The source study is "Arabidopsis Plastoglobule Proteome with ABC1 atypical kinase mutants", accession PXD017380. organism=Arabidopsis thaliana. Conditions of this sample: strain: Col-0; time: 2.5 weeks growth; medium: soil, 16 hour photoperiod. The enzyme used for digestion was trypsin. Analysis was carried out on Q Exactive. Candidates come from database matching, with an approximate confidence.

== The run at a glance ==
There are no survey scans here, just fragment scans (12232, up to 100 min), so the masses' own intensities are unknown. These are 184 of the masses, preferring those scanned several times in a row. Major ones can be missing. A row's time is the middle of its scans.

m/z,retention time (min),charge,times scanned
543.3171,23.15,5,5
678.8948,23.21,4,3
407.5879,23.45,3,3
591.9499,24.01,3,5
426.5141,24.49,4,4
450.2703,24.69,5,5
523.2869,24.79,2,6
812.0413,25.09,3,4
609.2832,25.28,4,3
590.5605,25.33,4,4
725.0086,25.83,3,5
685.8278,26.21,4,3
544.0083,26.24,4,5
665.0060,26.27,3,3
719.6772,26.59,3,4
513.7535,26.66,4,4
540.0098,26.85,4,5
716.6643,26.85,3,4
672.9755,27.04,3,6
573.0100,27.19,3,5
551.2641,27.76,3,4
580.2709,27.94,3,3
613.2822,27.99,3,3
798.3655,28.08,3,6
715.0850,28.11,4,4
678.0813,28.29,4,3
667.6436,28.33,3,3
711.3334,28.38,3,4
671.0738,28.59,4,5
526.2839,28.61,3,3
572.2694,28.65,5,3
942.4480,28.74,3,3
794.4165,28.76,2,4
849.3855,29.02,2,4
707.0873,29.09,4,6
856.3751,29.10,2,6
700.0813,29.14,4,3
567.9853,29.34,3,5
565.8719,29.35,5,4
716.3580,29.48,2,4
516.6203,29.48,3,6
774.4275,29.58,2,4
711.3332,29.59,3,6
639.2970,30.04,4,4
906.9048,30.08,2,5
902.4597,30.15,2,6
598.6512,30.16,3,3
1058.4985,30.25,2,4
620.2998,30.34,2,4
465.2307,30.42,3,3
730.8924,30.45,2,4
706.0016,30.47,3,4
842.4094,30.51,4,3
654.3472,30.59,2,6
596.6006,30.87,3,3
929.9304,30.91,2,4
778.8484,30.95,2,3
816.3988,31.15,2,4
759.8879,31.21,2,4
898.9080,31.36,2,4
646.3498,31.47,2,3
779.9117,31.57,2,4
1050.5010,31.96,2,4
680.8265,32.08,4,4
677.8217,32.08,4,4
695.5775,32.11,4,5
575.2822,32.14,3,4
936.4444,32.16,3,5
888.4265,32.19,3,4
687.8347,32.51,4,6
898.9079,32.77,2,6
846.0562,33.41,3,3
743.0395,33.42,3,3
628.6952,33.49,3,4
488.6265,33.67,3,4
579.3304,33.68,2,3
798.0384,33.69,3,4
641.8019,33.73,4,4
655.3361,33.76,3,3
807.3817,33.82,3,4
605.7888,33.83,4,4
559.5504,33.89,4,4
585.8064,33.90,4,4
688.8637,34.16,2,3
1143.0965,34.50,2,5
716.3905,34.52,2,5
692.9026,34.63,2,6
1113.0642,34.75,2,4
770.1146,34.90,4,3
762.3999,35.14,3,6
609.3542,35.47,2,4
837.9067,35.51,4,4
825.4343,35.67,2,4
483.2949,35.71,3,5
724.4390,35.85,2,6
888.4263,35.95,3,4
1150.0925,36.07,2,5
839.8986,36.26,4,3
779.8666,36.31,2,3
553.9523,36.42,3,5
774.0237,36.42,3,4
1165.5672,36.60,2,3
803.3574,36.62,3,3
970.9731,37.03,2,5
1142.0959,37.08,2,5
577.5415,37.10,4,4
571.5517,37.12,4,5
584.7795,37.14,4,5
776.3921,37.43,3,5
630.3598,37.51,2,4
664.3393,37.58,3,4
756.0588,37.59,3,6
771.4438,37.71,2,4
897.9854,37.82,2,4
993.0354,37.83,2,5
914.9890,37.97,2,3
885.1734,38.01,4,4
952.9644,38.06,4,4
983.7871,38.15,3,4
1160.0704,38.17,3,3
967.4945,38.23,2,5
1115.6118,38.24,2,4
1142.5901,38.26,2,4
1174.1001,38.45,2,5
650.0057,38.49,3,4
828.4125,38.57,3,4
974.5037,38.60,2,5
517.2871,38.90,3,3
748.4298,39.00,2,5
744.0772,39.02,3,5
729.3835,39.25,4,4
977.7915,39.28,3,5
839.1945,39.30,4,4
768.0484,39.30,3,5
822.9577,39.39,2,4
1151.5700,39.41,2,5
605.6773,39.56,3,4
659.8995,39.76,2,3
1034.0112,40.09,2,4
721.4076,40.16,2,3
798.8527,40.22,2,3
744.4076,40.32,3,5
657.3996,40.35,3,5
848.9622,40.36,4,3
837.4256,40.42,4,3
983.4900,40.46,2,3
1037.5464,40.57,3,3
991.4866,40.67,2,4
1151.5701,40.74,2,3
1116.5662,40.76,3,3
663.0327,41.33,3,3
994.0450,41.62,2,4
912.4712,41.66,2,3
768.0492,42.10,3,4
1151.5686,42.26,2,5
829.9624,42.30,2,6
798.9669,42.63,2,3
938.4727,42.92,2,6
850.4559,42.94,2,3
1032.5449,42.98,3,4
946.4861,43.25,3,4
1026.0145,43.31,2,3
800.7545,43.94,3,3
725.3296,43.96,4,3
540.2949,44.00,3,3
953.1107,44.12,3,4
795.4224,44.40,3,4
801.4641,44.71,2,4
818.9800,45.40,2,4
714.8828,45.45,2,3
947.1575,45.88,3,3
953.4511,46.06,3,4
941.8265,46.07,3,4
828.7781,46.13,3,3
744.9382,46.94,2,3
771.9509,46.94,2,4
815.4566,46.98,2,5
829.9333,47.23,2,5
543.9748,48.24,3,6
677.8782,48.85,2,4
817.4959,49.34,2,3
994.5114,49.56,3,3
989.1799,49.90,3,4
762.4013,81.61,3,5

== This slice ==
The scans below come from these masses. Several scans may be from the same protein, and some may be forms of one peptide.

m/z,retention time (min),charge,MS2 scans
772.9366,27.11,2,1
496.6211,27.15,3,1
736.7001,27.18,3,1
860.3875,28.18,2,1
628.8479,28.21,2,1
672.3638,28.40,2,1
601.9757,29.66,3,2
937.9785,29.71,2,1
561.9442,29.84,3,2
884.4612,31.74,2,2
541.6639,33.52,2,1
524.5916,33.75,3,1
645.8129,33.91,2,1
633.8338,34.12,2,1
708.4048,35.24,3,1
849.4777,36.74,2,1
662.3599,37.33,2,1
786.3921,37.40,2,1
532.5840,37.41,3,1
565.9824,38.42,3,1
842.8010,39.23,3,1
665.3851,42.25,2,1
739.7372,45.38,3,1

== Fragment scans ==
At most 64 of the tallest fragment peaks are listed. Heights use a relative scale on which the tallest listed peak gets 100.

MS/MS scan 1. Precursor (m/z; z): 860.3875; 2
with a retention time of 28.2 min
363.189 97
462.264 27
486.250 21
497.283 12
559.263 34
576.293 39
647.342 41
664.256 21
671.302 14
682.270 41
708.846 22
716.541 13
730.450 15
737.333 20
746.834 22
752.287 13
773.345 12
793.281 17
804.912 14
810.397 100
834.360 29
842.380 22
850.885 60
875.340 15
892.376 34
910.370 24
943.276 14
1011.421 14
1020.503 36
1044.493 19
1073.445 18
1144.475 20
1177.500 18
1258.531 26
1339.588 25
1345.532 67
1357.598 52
Assigned peaks: 363.19 [y3] | 462.26 [y4] | 576.29 [y5] | 647.34 [y6] | 810.40 [y7] | 1177.50 [y10] | 486.25 [b4] | 682.27 [b6] | 910.37 [b8] | 1073.45 [b9] | 1144.48 [b10] | 1258.53 [b11] | 1357.60 [b12] | 559.26 [y5-NH3] | 1020.50 [y9-H2O] | 1345.53 [y12-H2O] | 737.33 [y13-H2O^2] | 664.26 [b6-H2O] | 793.28 [b7-H2O] | 892.38 [b8-H2O] | 1339.59 [b12-H2O]
Sequence: DLKEGDEVYANVSEK with an aluminium ion in place of three protons (+23.958 Da); the site is not settled (90%)
Protein: NADPH-dependent alkenal/one oxidoreductase, chloroplastic (AOR, Q9ZUC1)

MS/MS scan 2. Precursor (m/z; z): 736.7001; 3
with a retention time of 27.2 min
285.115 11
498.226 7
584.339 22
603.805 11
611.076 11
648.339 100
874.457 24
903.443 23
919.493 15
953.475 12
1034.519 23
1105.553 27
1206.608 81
Assigned peaks: 648.34 [y5] | 919.49 [y8] | 1034.52 [y9] | 1105.55 [y10] | 1206.61 [y11] | 603.81 [y11^2] | 874.46 [y17^2] | 953.48 [y19^2] | 584.34 [y5-CH4SO]
Sequence: SSQSASAAVNVTADASIPKEM(ox)K (80%); alternatively SSQSASAAVNVTADASIP(ox)KEMK (10%)
Protein: NADPH-dependent alkenal/one oxidoreductase, chloroplastic (AOR, Q9ZUC1)

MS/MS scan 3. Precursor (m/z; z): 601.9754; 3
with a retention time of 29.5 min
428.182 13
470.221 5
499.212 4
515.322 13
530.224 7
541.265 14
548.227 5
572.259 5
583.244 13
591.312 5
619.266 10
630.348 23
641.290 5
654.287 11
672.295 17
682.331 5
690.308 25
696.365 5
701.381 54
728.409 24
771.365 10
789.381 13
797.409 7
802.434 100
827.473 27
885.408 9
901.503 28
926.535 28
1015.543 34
Assigned peaks: 515.32 [y5] | 630.35 [y6] | 701.38 [y7] | 802.43 [y8] | 901.50 [y9] | 1015.54 [y10] | 548.23 [b6] | 619.27 [b7] | 690.31 [b8] | 789.38 [b9] | 530.22 [b6-H2O] | 672.30 [b8-H2O] | 771.37 [b9-H2O] | 885.41 [b10-H2O]
Sequence: SSQSASAAVNVTADASIPK (99%)
Protein: NADPH-dependent alkenal/one oxidoreductase, chloroplastic (AOR, Q9ZUC1)

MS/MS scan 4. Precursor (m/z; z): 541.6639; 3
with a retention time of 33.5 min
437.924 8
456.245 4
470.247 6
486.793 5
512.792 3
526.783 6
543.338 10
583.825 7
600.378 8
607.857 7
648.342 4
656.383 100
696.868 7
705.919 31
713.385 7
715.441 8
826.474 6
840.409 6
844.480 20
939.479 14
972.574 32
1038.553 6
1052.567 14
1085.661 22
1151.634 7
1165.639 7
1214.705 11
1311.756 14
Assigned peaks: 715.44 [y6] | 844.48 [y7] | 972.57 [y8] | 486.79 [y8^2] | 1085.66 [y9] | 543.34 [y9^2] | 1214.71 [y10] | 607.86 [y10^2] | 1311.76 [y11] | 656.38 [y11^2] | 437.92 [y11^3] | 705.92 [y12^2] | 1151.63 [b10] | 826.47 [y7-H2O] | 456.25 [internal-DQVL]
Sequence: IVVPEIKEDQVLIK (99%)
Protein: NADPH-dependent alkenal/one oxidoreductase, chloroplastic (AOR, Q9ZUC1)

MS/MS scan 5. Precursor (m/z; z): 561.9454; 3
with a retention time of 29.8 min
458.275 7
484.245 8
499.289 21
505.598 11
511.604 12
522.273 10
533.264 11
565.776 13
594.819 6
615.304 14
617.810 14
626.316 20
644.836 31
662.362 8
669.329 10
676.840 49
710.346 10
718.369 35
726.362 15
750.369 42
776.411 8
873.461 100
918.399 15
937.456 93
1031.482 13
Assigned peaks: 522.27 [y4] | 669.33 [y5] | 726.36 [y6] | 937.46 [y8] | 626.32 [y11^2] | 676.84 [y12^2] | 750.37 [y13^2] | 458.28 [y4-CH4SO] | 662.36 [y6-CH4SO] | 776.41 [y7-CH4SO] | 873.46 [y8-CH4SO] | 617.81 [y11-NH3^2] | 644.84 [y12-CH4SO^2] | 718.37 [y13-CH4SO^2]
Sequence: SPFTEGKPNGFLSM(ox)R (99%)
Protein: Glutamate--cysteine ligase, chloroplastic (GSH1, P46309)

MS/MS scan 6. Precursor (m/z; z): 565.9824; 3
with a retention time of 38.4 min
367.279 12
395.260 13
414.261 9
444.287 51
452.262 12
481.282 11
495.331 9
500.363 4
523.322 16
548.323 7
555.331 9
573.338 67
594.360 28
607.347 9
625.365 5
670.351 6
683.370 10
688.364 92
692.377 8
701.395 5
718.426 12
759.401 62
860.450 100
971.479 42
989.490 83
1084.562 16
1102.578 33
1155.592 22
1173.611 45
Assigned peaks: 444.29 [y4] | 573.34 [y5] | 688.36 [y6] | 759.40 [y7] | 860.45 [y8] | 989.49 [y9] | 1102.58 [y10] | 1173.61 [y11] | 692.38 [y13^2] | 523.32 [b6] | 594.36 [b7] | 555.33 [y5-H2O] | 670.35 [y6-H2O] | 971.48 [y9-H2O] | 1084.56 [y10-H2O] | 1155.59 [y11-H2O] | 683.37 [y13-H2O^2] | 495.33 [a6]
Sequence: AAGLPLAIETADEGLVR (99%)
Protein: NADPH-dependent alkenal/one oxidoreductase, chloroplastic (AOR, Q9ZUC1)

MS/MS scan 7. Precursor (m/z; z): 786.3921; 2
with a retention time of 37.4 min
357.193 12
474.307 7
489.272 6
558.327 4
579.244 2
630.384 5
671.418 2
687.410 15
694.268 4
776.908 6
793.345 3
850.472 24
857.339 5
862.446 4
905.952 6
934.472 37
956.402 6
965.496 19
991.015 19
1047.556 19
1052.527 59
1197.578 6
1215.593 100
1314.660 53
Assigned peaks: 630.38 [y6] | 687.41 [y7] | 850.47 [y8] | 965.50 [y9] | 1052.53 [y10] | 1215.59 [y11] | 1314.66 [y12] | 357.19 [b3] | 1197.58 [y11-H2O]
Sequence: AWVYSDYGGVDVLK (99%)
Protein: NADPH-dependent alkenal/one oxidoreductase, chloroplastic (AOR, Q9ZUC1)

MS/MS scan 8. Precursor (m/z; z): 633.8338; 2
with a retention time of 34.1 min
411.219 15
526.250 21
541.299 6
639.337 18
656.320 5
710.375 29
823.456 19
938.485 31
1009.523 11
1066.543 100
Assigned peaks: 411.22 [y3] | 526.25 [y4] | 639.34 [y5] | 710.38 [y6] | 823.46 [y7] | 938.49 [y8] | 1009.52 [y9] | 1066.54 [y10]
Sequence: SLGADLAIDYTK (99%)
Protein: NADPH-dependent alkenal/one oxidoreductase, chloroplastic (AOR, Q9ZUC1)

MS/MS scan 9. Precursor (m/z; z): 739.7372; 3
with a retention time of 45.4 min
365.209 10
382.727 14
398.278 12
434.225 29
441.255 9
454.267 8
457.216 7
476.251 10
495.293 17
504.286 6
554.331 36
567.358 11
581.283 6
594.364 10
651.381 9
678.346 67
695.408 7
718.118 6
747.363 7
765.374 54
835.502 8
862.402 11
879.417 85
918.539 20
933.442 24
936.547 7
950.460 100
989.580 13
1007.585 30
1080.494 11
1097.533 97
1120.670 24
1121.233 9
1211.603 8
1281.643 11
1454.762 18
Assigned peaks: 434.23 [y4] | 581.28 [y5] | 678.35 [y6] | 765.37 [y7] | 879.42 [y8] | 950.46 [y9] | 1097.53 [y10] | 1281.64 [y12] | 554.33 [b6] | 651.38 [b7] | 835.50 [b9] | 936.55 [b10] | 1007.59 [b11] | 1120.67 [b12] | 747.36 [y7-H2O] | 862.40 [y8-NH3] | 933.44 [y9-NH3] | 1080.49 [y10-NH3] | 918.54 [b10-H2O] | 989.58 [b11-H2O] | 454.27 [internal-PIATA]
Sequence: AGLALQPIATALFANSPFTEGK (99%)
Protein: Glutamate--cysteine ligase, chloroplastic (GSH1, P46309)

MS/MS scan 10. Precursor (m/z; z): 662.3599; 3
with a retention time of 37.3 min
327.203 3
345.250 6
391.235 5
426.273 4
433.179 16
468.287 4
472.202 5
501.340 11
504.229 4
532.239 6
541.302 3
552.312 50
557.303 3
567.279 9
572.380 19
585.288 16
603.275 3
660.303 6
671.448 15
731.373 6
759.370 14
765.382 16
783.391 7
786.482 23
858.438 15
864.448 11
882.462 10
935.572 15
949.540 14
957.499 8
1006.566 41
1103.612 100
Assigned peaks: 345.25 [y3] | 501.34 [y5] | 572.38 [y6] | 671.45 [y7] | 786.48 [y8] | 949.54 [y9] | 1006.57 [y10] | 1103.61 [y11] | 552.31 [y11^2] | 472.20 [b5] | 585.29 [b6] | 783.39 [b8] | 882.46 [b9] | 567.28 [b6-H2O] | 765.38 [b8-H2O] | 864.45 [b9-H2O] | 327.20 [internal-VAGV] | 532.24 [internal-PGYDV]
Sequence: ATDSPLPTVPGYDVAGVVVK (99%)
Protein: NADPH-dependent alkenal/one oxidoreductase, chloroplastic (AOR, Q9ZUC1)

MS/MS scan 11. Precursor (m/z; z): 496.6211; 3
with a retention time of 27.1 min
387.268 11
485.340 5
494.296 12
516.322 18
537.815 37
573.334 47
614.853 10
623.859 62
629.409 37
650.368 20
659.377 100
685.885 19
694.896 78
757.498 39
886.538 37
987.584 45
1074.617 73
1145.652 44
Assigned peaks: 387.27 [y3] | 516.32 [y4] | 629.41 [y5] | 757.50 [y6] | 886.54 [y7] | 987.58 [y8] | 494.30 [y8^2] | 1074.62 [y9] | 537.82 [y9^2] | 1145.65 [y10] | 573.33 [y10^2] | 623.86 [y11^2] | 659.38 [y12^2] | 694.90 [y13^2] | 614.85 [y11-H2O^2] | 650.37 [y12-H2O^2] | 685.89 [y13-H2O^2]
Sequence: VAATASTEKLELVR (99%)
Protein: NADPH-dependent alkenal/one oxidoreductase, chloroplastic (AOR, Q9ZUC1)

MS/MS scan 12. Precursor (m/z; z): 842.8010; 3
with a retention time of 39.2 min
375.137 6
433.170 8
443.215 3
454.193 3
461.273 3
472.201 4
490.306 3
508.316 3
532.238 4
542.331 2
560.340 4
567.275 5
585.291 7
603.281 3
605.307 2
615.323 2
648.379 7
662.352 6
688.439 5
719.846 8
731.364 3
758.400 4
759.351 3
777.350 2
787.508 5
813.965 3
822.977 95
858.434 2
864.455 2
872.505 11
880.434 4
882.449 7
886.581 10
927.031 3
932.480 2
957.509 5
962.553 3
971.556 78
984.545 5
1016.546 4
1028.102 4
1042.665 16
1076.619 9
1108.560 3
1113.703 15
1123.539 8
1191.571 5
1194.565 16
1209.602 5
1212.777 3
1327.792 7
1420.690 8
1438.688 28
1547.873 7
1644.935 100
Compared with scan 10, the neutral mass is about 541.32 Da heavier. The peaks in common include scan 10's b5, b6 and b9. Moved by the same mass: scan 10's y3 to 886.58 (y9 here), y5 to 1042.67 (y11 here), y6 to 1113.70 (y12 here), y7 to 1212.78 (y13 here), y8 to 1327.79 (y14 here).
Assigned peaks: 461.27 [y5] | 560.34 [y6] | 688.44 [y7] | 787.51 [y8] | 886.58 [y9] | 1042.67 [y11] | 1113.70 [y12] | 1212.78 [y13] | 1327.79 [y14] | 1547.87 [y16] | 1644.94 [y17] | 822.98 [y17^2] | 872.51 [y18^2] | 971.56 [y20^2] | 1028.10 [y21^2] | 1076.62 [y22^2] | 472.20 [b5] | 585.29 [b6] | 882.45 [b9] | 542.33 [y6-H2O] | 813.97 [y17-H2O^2] | 962.55 [y20-H2O^2] | 454.19 [b5-H2O] | 567.28 [b6-H2O] | 864.46 [b9-H2O] | 433.17 [internal-PGYD] | 508.32 [internal-PLPTV] | 532.24 [internal-PGYDV] | 603.28 [internal-PGYDVA]
Sequence: ATDSPLPTVPGYDVAGVVVKVGSAVK (99%)
Protein: NADPH-dependent alkenal/one oxidoreductase, chloroplastic (AOR, Q9ZUC1)

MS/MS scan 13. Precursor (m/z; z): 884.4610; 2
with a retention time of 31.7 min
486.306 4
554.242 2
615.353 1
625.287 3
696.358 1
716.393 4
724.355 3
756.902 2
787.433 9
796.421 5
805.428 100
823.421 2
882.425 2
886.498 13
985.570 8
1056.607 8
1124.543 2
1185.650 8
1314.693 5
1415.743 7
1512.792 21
Assigned peaks: 486.31 [y4] | 615.35 [y5] | 716.39 [y6] | 787.43 [y7] | 886.50 [y8] | 985.57 [y9] | 1056.61 [y10] | 1185.65 [y11] | 1314.69 [y12] | 1415.74 [y13] | 1512.79 [y14] | 756.90 [y14^2] | 805.43 [y15^2] | 882.43 [b9] | 796.42 [y15-H2O^2] | 625.29 [internal-PPTEEA]
Sequence: ASPPTEEAVVATEPLTR (99%)
Protein: Glutamate--cysteine ligase, chloroplastic (GSH1, P46309)

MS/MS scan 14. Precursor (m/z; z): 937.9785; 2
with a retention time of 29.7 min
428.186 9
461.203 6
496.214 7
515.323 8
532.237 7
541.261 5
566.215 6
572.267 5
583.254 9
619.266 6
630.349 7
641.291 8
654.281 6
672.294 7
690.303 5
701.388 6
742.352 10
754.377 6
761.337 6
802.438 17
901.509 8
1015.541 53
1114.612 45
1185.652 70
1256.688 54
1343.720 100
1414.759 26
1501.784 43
Compared with scan 3, this peptide measures about 71.04 Da heavier. Shared peaks include that scan's y5, y6, y7, y8, y9 and y10. Shifted by that mass: that scan's b6 to 619.27 (b7 here), b7 to 690.30 (b8 here), b8 to 761.34 (b9 here).
Assigned peaks: 515.32 [y5] | 630.35 [y6] | 701.39 [y7] | 802.44 [y8] | 901.51 [y9] | 1015.54 [y10] | 1114.61 [y11] | 1185.65 [y12] | 1256.69 [y13] | 1343.72 [y14] | 1414.76 [y15] | 1501.78 [y16] | 461.20 [b5] | 532.24 [b6] | 619.27 [b7] | 690.30 [b8] | 761.34 [b9] | 672.29 [b8-H2O]
Sequence: ASSQSASAAVNVTADASIPK (99%)
Protein: NADPH-dependent alkenal/one oxidoreductase, chloroplastic (AOR, Q9ZUC1)

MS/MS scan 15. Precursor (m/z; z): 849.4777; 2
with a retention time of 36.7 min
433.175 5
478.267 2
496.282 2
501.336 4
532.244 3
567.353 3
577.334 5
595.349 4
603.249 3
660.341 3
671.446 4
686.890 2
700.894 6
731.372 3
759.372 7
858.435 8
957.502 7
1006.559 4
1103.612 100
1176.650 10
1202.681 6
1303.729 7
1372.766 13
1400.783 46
Compared with scan 10, the neutral mass is about 287.12 Da lighter. Shared peaks include that scan's y5, y7, y10 and y11. Moved by the same mass: scan 10's b8 to 496.28 (b5 here), b9 to 595.35 (b6 here).
Assigned peaks: 501.34 [y5] | 671.45 [y7] | 1006.56 [y10] | 1103.61 [y11] | 1202.68 [y12] | 1303.73 [y13] | 1400.78 [y14] | 700.89 [y14^2] | 496.28 [b5] | 595.35 [b6] | 478.27 [b5-H2O] | 577.33 [b6-H2O] | 567.35 [a6] | 433.18 [internal-PGYD] | 532.24 [internal-PGYDV]
Sequence: SPLPTVPGYDVAGVVVK (90%)
Protein: NADPH-dependent alkenal/one oxidoreductase, chloroplastic (AOR, Q9ZUC1)

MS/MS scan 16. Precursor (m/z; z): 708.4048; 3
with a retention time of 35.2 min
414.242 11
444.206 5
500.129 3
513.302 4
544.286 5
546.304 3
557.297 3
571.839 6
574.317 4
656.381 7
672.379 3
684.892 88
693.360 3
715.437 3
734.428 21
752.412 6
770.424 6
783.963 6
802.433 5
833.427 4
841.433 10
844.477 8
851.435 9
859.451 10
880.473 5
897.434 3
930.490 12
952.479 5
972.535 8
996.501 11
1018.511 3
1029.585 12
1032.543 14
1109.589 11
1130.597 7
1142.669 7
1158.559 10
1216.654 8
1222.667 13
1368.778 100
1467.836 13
Assigned peaks: 715.44 [y6] | 844.48 [y7] | 1029.59 [y8] | 1142.67 [y9] | 571.84 [y9^2] | 1368.78 [y11] | 684.89 [y11^2] | 1467.84 [y12] | 734.43 [y12^2] | 783.96 [y13^2] | 444.21 [b4] | 557.30 [b5]
Sequence: LESNIVVPEIK(cam)EDQVLIK (40%); alternatively something unlisted (60%)
Protein: NADPH-dependent alkenal/one oxidoreductase, chloroplastic (AOR, Q9ZUC1), if the peptide is right

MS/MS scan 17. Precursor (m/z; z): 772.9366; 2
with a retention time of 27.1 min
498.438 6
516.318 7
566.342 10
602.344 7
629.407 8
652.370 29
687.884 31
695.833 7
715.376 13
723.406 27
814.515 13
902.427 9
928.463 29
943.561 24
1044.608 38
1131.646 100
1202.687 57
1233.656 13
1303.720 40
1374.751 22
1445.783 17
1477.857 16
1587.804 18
Relative to scan 11, this peptide measures about 57.02 Da heavier. Shared peaks include that scan's y4 and y5. Moved by the same mass: scan 11's y6 to 814.52, y7 to 943.56, y8 to 1044.61, y9 to 1131.65, y10 to 1202.69.
Assigned peaks: 516.32 [y4] | 629.41 [y5] | 814.52 [y6] | 943.56 [y7] | 1044.61 [y8] | 1131.65 [y9] | 1202.69 [y10] | 1303.72 [y11] | 652.37 [y11^2] | 1374.75 [y12] | 687.88 [y12^2] | 1445.78 [y13] | 723.41 [y13^2]
Sequence: VAATASTEK(cam)LELVR (75%); alternatively something unlisted (25%)
Protein: NADPH-dependent alkenal/one oxidoreductase, chloroplastic (AOR, Q9ZUC1), if the peptide is right

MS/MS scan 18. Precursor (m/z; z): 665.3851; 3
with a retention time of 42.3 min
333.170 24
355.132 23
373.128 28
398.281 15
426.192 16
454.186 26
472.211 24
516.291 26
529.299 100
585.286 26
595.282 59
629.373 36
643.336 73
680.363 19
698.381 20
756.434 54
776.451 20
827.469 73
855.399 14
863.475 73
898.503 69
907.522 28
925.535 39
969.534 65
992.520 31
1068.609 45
Assigned peaks: 529.30 [y5] | 643.34 [y6] | 756.43 [y7] | 827.47 [y8] | 898.50 [y9] | 969.53 [y10] | 1068.61 [y11] | 373.13 [b3] | 472.21 [b4] | 585.29 [b5] | 698.38 [b6] | 925.54 [b8] | 454.19 [b4-H2O] | 680.36 [b6-H2O] | 907.52 [b8-H2O]
Sequence: EDQVLIKVVAAALNPVDAK with an M+1 precursor (99%)
Protein: NADPH-dependent alkenal/one oxidoreductase, chloroplastic (AOR, Q9ZUC1)

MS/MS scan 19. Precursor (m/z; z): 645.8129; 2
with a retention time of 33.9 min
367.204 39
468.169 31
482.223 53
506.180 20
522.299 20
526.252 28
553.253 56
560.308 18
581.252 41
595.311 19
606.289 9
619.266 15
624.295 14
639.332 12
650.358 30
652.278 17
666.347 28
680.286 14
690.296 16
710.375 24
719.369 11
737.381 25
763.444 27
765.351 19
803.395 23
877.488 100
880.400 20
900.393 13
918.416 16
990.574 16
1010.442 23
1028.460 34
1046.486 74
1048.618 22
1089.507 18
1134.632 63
Assigned peaks: 526.25 [y4] | 639.33 [y5] | 710.38 [y6] | 468.17 [b5] | 581.25 [b6] | 880.40 [b9]
Sequence: SLGADLAIDYTK and an aluminium ion in place of three protons (+23.958 Da), position not fixed by the fragments (40%); alternatively something unlisted (60%)
Protein: NADPH-dependent alkenal/one oxidoreductase, chloroplastic (AOR, Q9ZUC1), if the peptide is right

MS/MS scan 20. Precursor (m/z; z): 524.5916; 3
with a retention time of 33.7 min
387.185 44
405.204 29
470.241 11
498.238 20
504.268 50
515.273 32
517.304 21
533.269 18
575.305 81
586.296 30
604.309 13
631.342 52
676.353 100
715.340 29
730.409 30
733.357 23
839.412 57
Assigned peaks: 405.20 [y3] | 504.27 [y4] | 575.31 [y5] | 676.35 [y6] | 839.41 [y7] | 533.27 [b5] | 604.31 [b6] | 733.36 [b7] | 387.19 [y3-H2O] | 586.30 [b6-H2O] | 715.34 [b7-H2O]
Sequence: QFGSLAEYTAVEEK (99%)
Protein: NADPH-dependent alkenal/one oxidoreductase, chloroplastic (AOR, Q9ZUC1)

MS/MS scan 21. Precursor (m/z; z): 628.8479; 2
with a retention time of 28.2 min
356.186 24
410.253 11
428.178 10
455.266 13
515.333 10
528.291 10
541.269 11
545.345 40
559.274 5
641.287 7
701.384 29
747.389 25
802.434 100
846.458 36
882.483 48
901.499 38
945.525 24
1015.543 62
Compared with scan 3, the neutral mass is about 547.22 Da lighter. Recurring here: that scan's y7, y8, y9 and y10.
Assigned peaks: 701.38 [y7] | 802.43 [y8] | 901.50 [y9] | 1015.54 [y10] | 455.27 [b5]
Sequence: AAVNVTADASIPK (90%)
Protein: NADPH-dependent alkenal/one oxidoreductase, chloroplastic (AOR, Q9ZUC1)

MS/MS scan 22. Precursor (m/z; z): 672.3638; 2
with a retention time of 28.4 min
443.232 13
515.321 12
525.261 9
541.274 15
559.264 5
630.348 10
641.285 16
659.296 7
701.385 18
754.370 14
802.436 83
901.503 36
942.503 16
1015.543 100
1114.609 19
Compared with scan 21, this peptide measures about 87.03 Da heavier. Shared peaks include scan 21's y7, y8, y9 and y10.
Assigned peaks: 515.32 [y5] | 630.35 [y6] | 701.39 [y7] | 802.44 [y8] | 901.50 [y9] | 1015.54 [y10] | 1114.61 [y11] | 443.23 [b5] | 525.26 [b6-NH3]
Sequence: SAAVNVTADASIPK (99%)
Protein: NADPH-dependent alkenal/one oxidoreductase, chloroplastic (AOR, Q9ZUC1)

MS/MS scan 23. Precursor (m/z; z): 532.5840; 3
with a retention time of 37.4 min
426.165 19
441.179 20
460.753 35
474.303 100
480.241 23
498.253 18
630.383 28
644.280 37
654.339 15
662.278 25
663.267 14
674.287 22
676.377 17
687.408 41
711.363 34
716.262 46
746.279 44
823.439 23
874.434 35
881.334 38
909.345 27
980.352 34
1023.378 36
Assigned peaks: 474.30 [y4] | 630.38 [y6] | 687.41 [y7] | 746.28 [b6] | 909.35 [b7] | 1023.38 [b9]
Sequence: AWVYSDYGGVDVLK + an aluminium ion in place of three protons (+23.958 Da) (site open) (40%); alternatively something unlisted (60%)
Protein: NADPH-dependent alkenal/one oxidoreductase, chloroplastic (AOR, Q9ZUC1), if the peptide is right

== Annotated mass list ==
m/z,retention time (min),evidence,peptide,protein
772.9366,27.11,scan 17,VAATASTEK(cam)LELVR (uncertain),"AOR, if the peptide is right"
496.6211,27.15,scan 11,VAATASTEKLELVR,AOR
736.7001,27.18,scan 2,SSQSASAAVNVTADASIPKEM(ox)K (site uncertain),AOR
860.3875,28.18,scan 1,DLKEGDEVYANVSEK with an aluminium ion in place of three protons (+23.958 Da) (unlocalised),AOR
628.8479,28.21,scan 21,AAVNVTADASIPK,AOR
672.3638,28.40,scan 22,SAAVNVTADASIPK,AOR
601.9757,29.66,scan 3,SSQSASAAVNVTADASIPK,AOR
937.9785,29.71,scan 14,ASSQSASAAVNVTADASIPK,AOR
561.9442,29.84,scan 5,SPFTEGKPNGFLSM(ox)R,GSH1
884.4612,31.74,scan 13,ASPPTEEAVVATEPLTR,GSH1
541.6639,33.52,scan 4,IVVPEIKEDQVLIK,AOR
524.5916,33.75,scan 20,QFGSLAEYTAVEEK,AOR
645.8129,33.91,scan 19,"SLGADLAIDYTK plus an aluminium ion in place of three protons (+23.958 Da), site not determined (only a guess)","AOR, if the peptide is right"
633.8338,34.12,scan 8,SLGADLAIDYTK,AOR
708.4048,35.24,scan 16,LESNIVVPEIK(cam)EDQVLIK (only a guess),"AOR, if the peptide is right"
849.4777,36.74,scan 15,SPLPTVPGYDVAGVVVK,AOR
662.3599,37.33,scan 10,ATDSPLPTVPGYDVAGVVVK,AOR
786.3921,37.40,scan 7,AWVYSDYGGVDVLK,AOR
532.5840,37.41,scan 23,AWVYSDYGGVDVLK with an aluminium ion in place of three protons (+23.958 Da) (unlocalised) (only a guess),"AOR, if the peptide is right"
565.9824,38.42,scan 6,AAGLPLAIETADEGLVR,AOR
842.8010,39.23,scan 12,ATDSPLPTVPGYDVAGVVVKVGSAVK,AOR
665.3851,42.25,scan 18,EDQVLIKVVAAALNPVDAK with an M+1 precursor,AOR
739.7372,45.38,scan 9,AGLALQPIATALFANSPFTEGK,GSH1

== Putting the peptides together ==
- Scans 1, 2, 3, 4, 6, 7, 8, 10, 11, 12, 14, 15, 18, 20, 21 and 22: 16 peptides of NADPH-dependent alkenal/one oxidoreductase, chloroplastic (AOR, Q9ZUC1). These scans cover residues 57-93, 98-123, 131-171, 178-191, 205-221 and 256-281 of its 386 residues. Scans 16, 17, 19 and 23 may belong here too.
- Scans 5, 9 and 13: 3 peptides of Glutamate--cysteine ligase, chloroplastic (GSH1, P46309). These scans cover residues 75-91 and 271-300 of its 522 residues.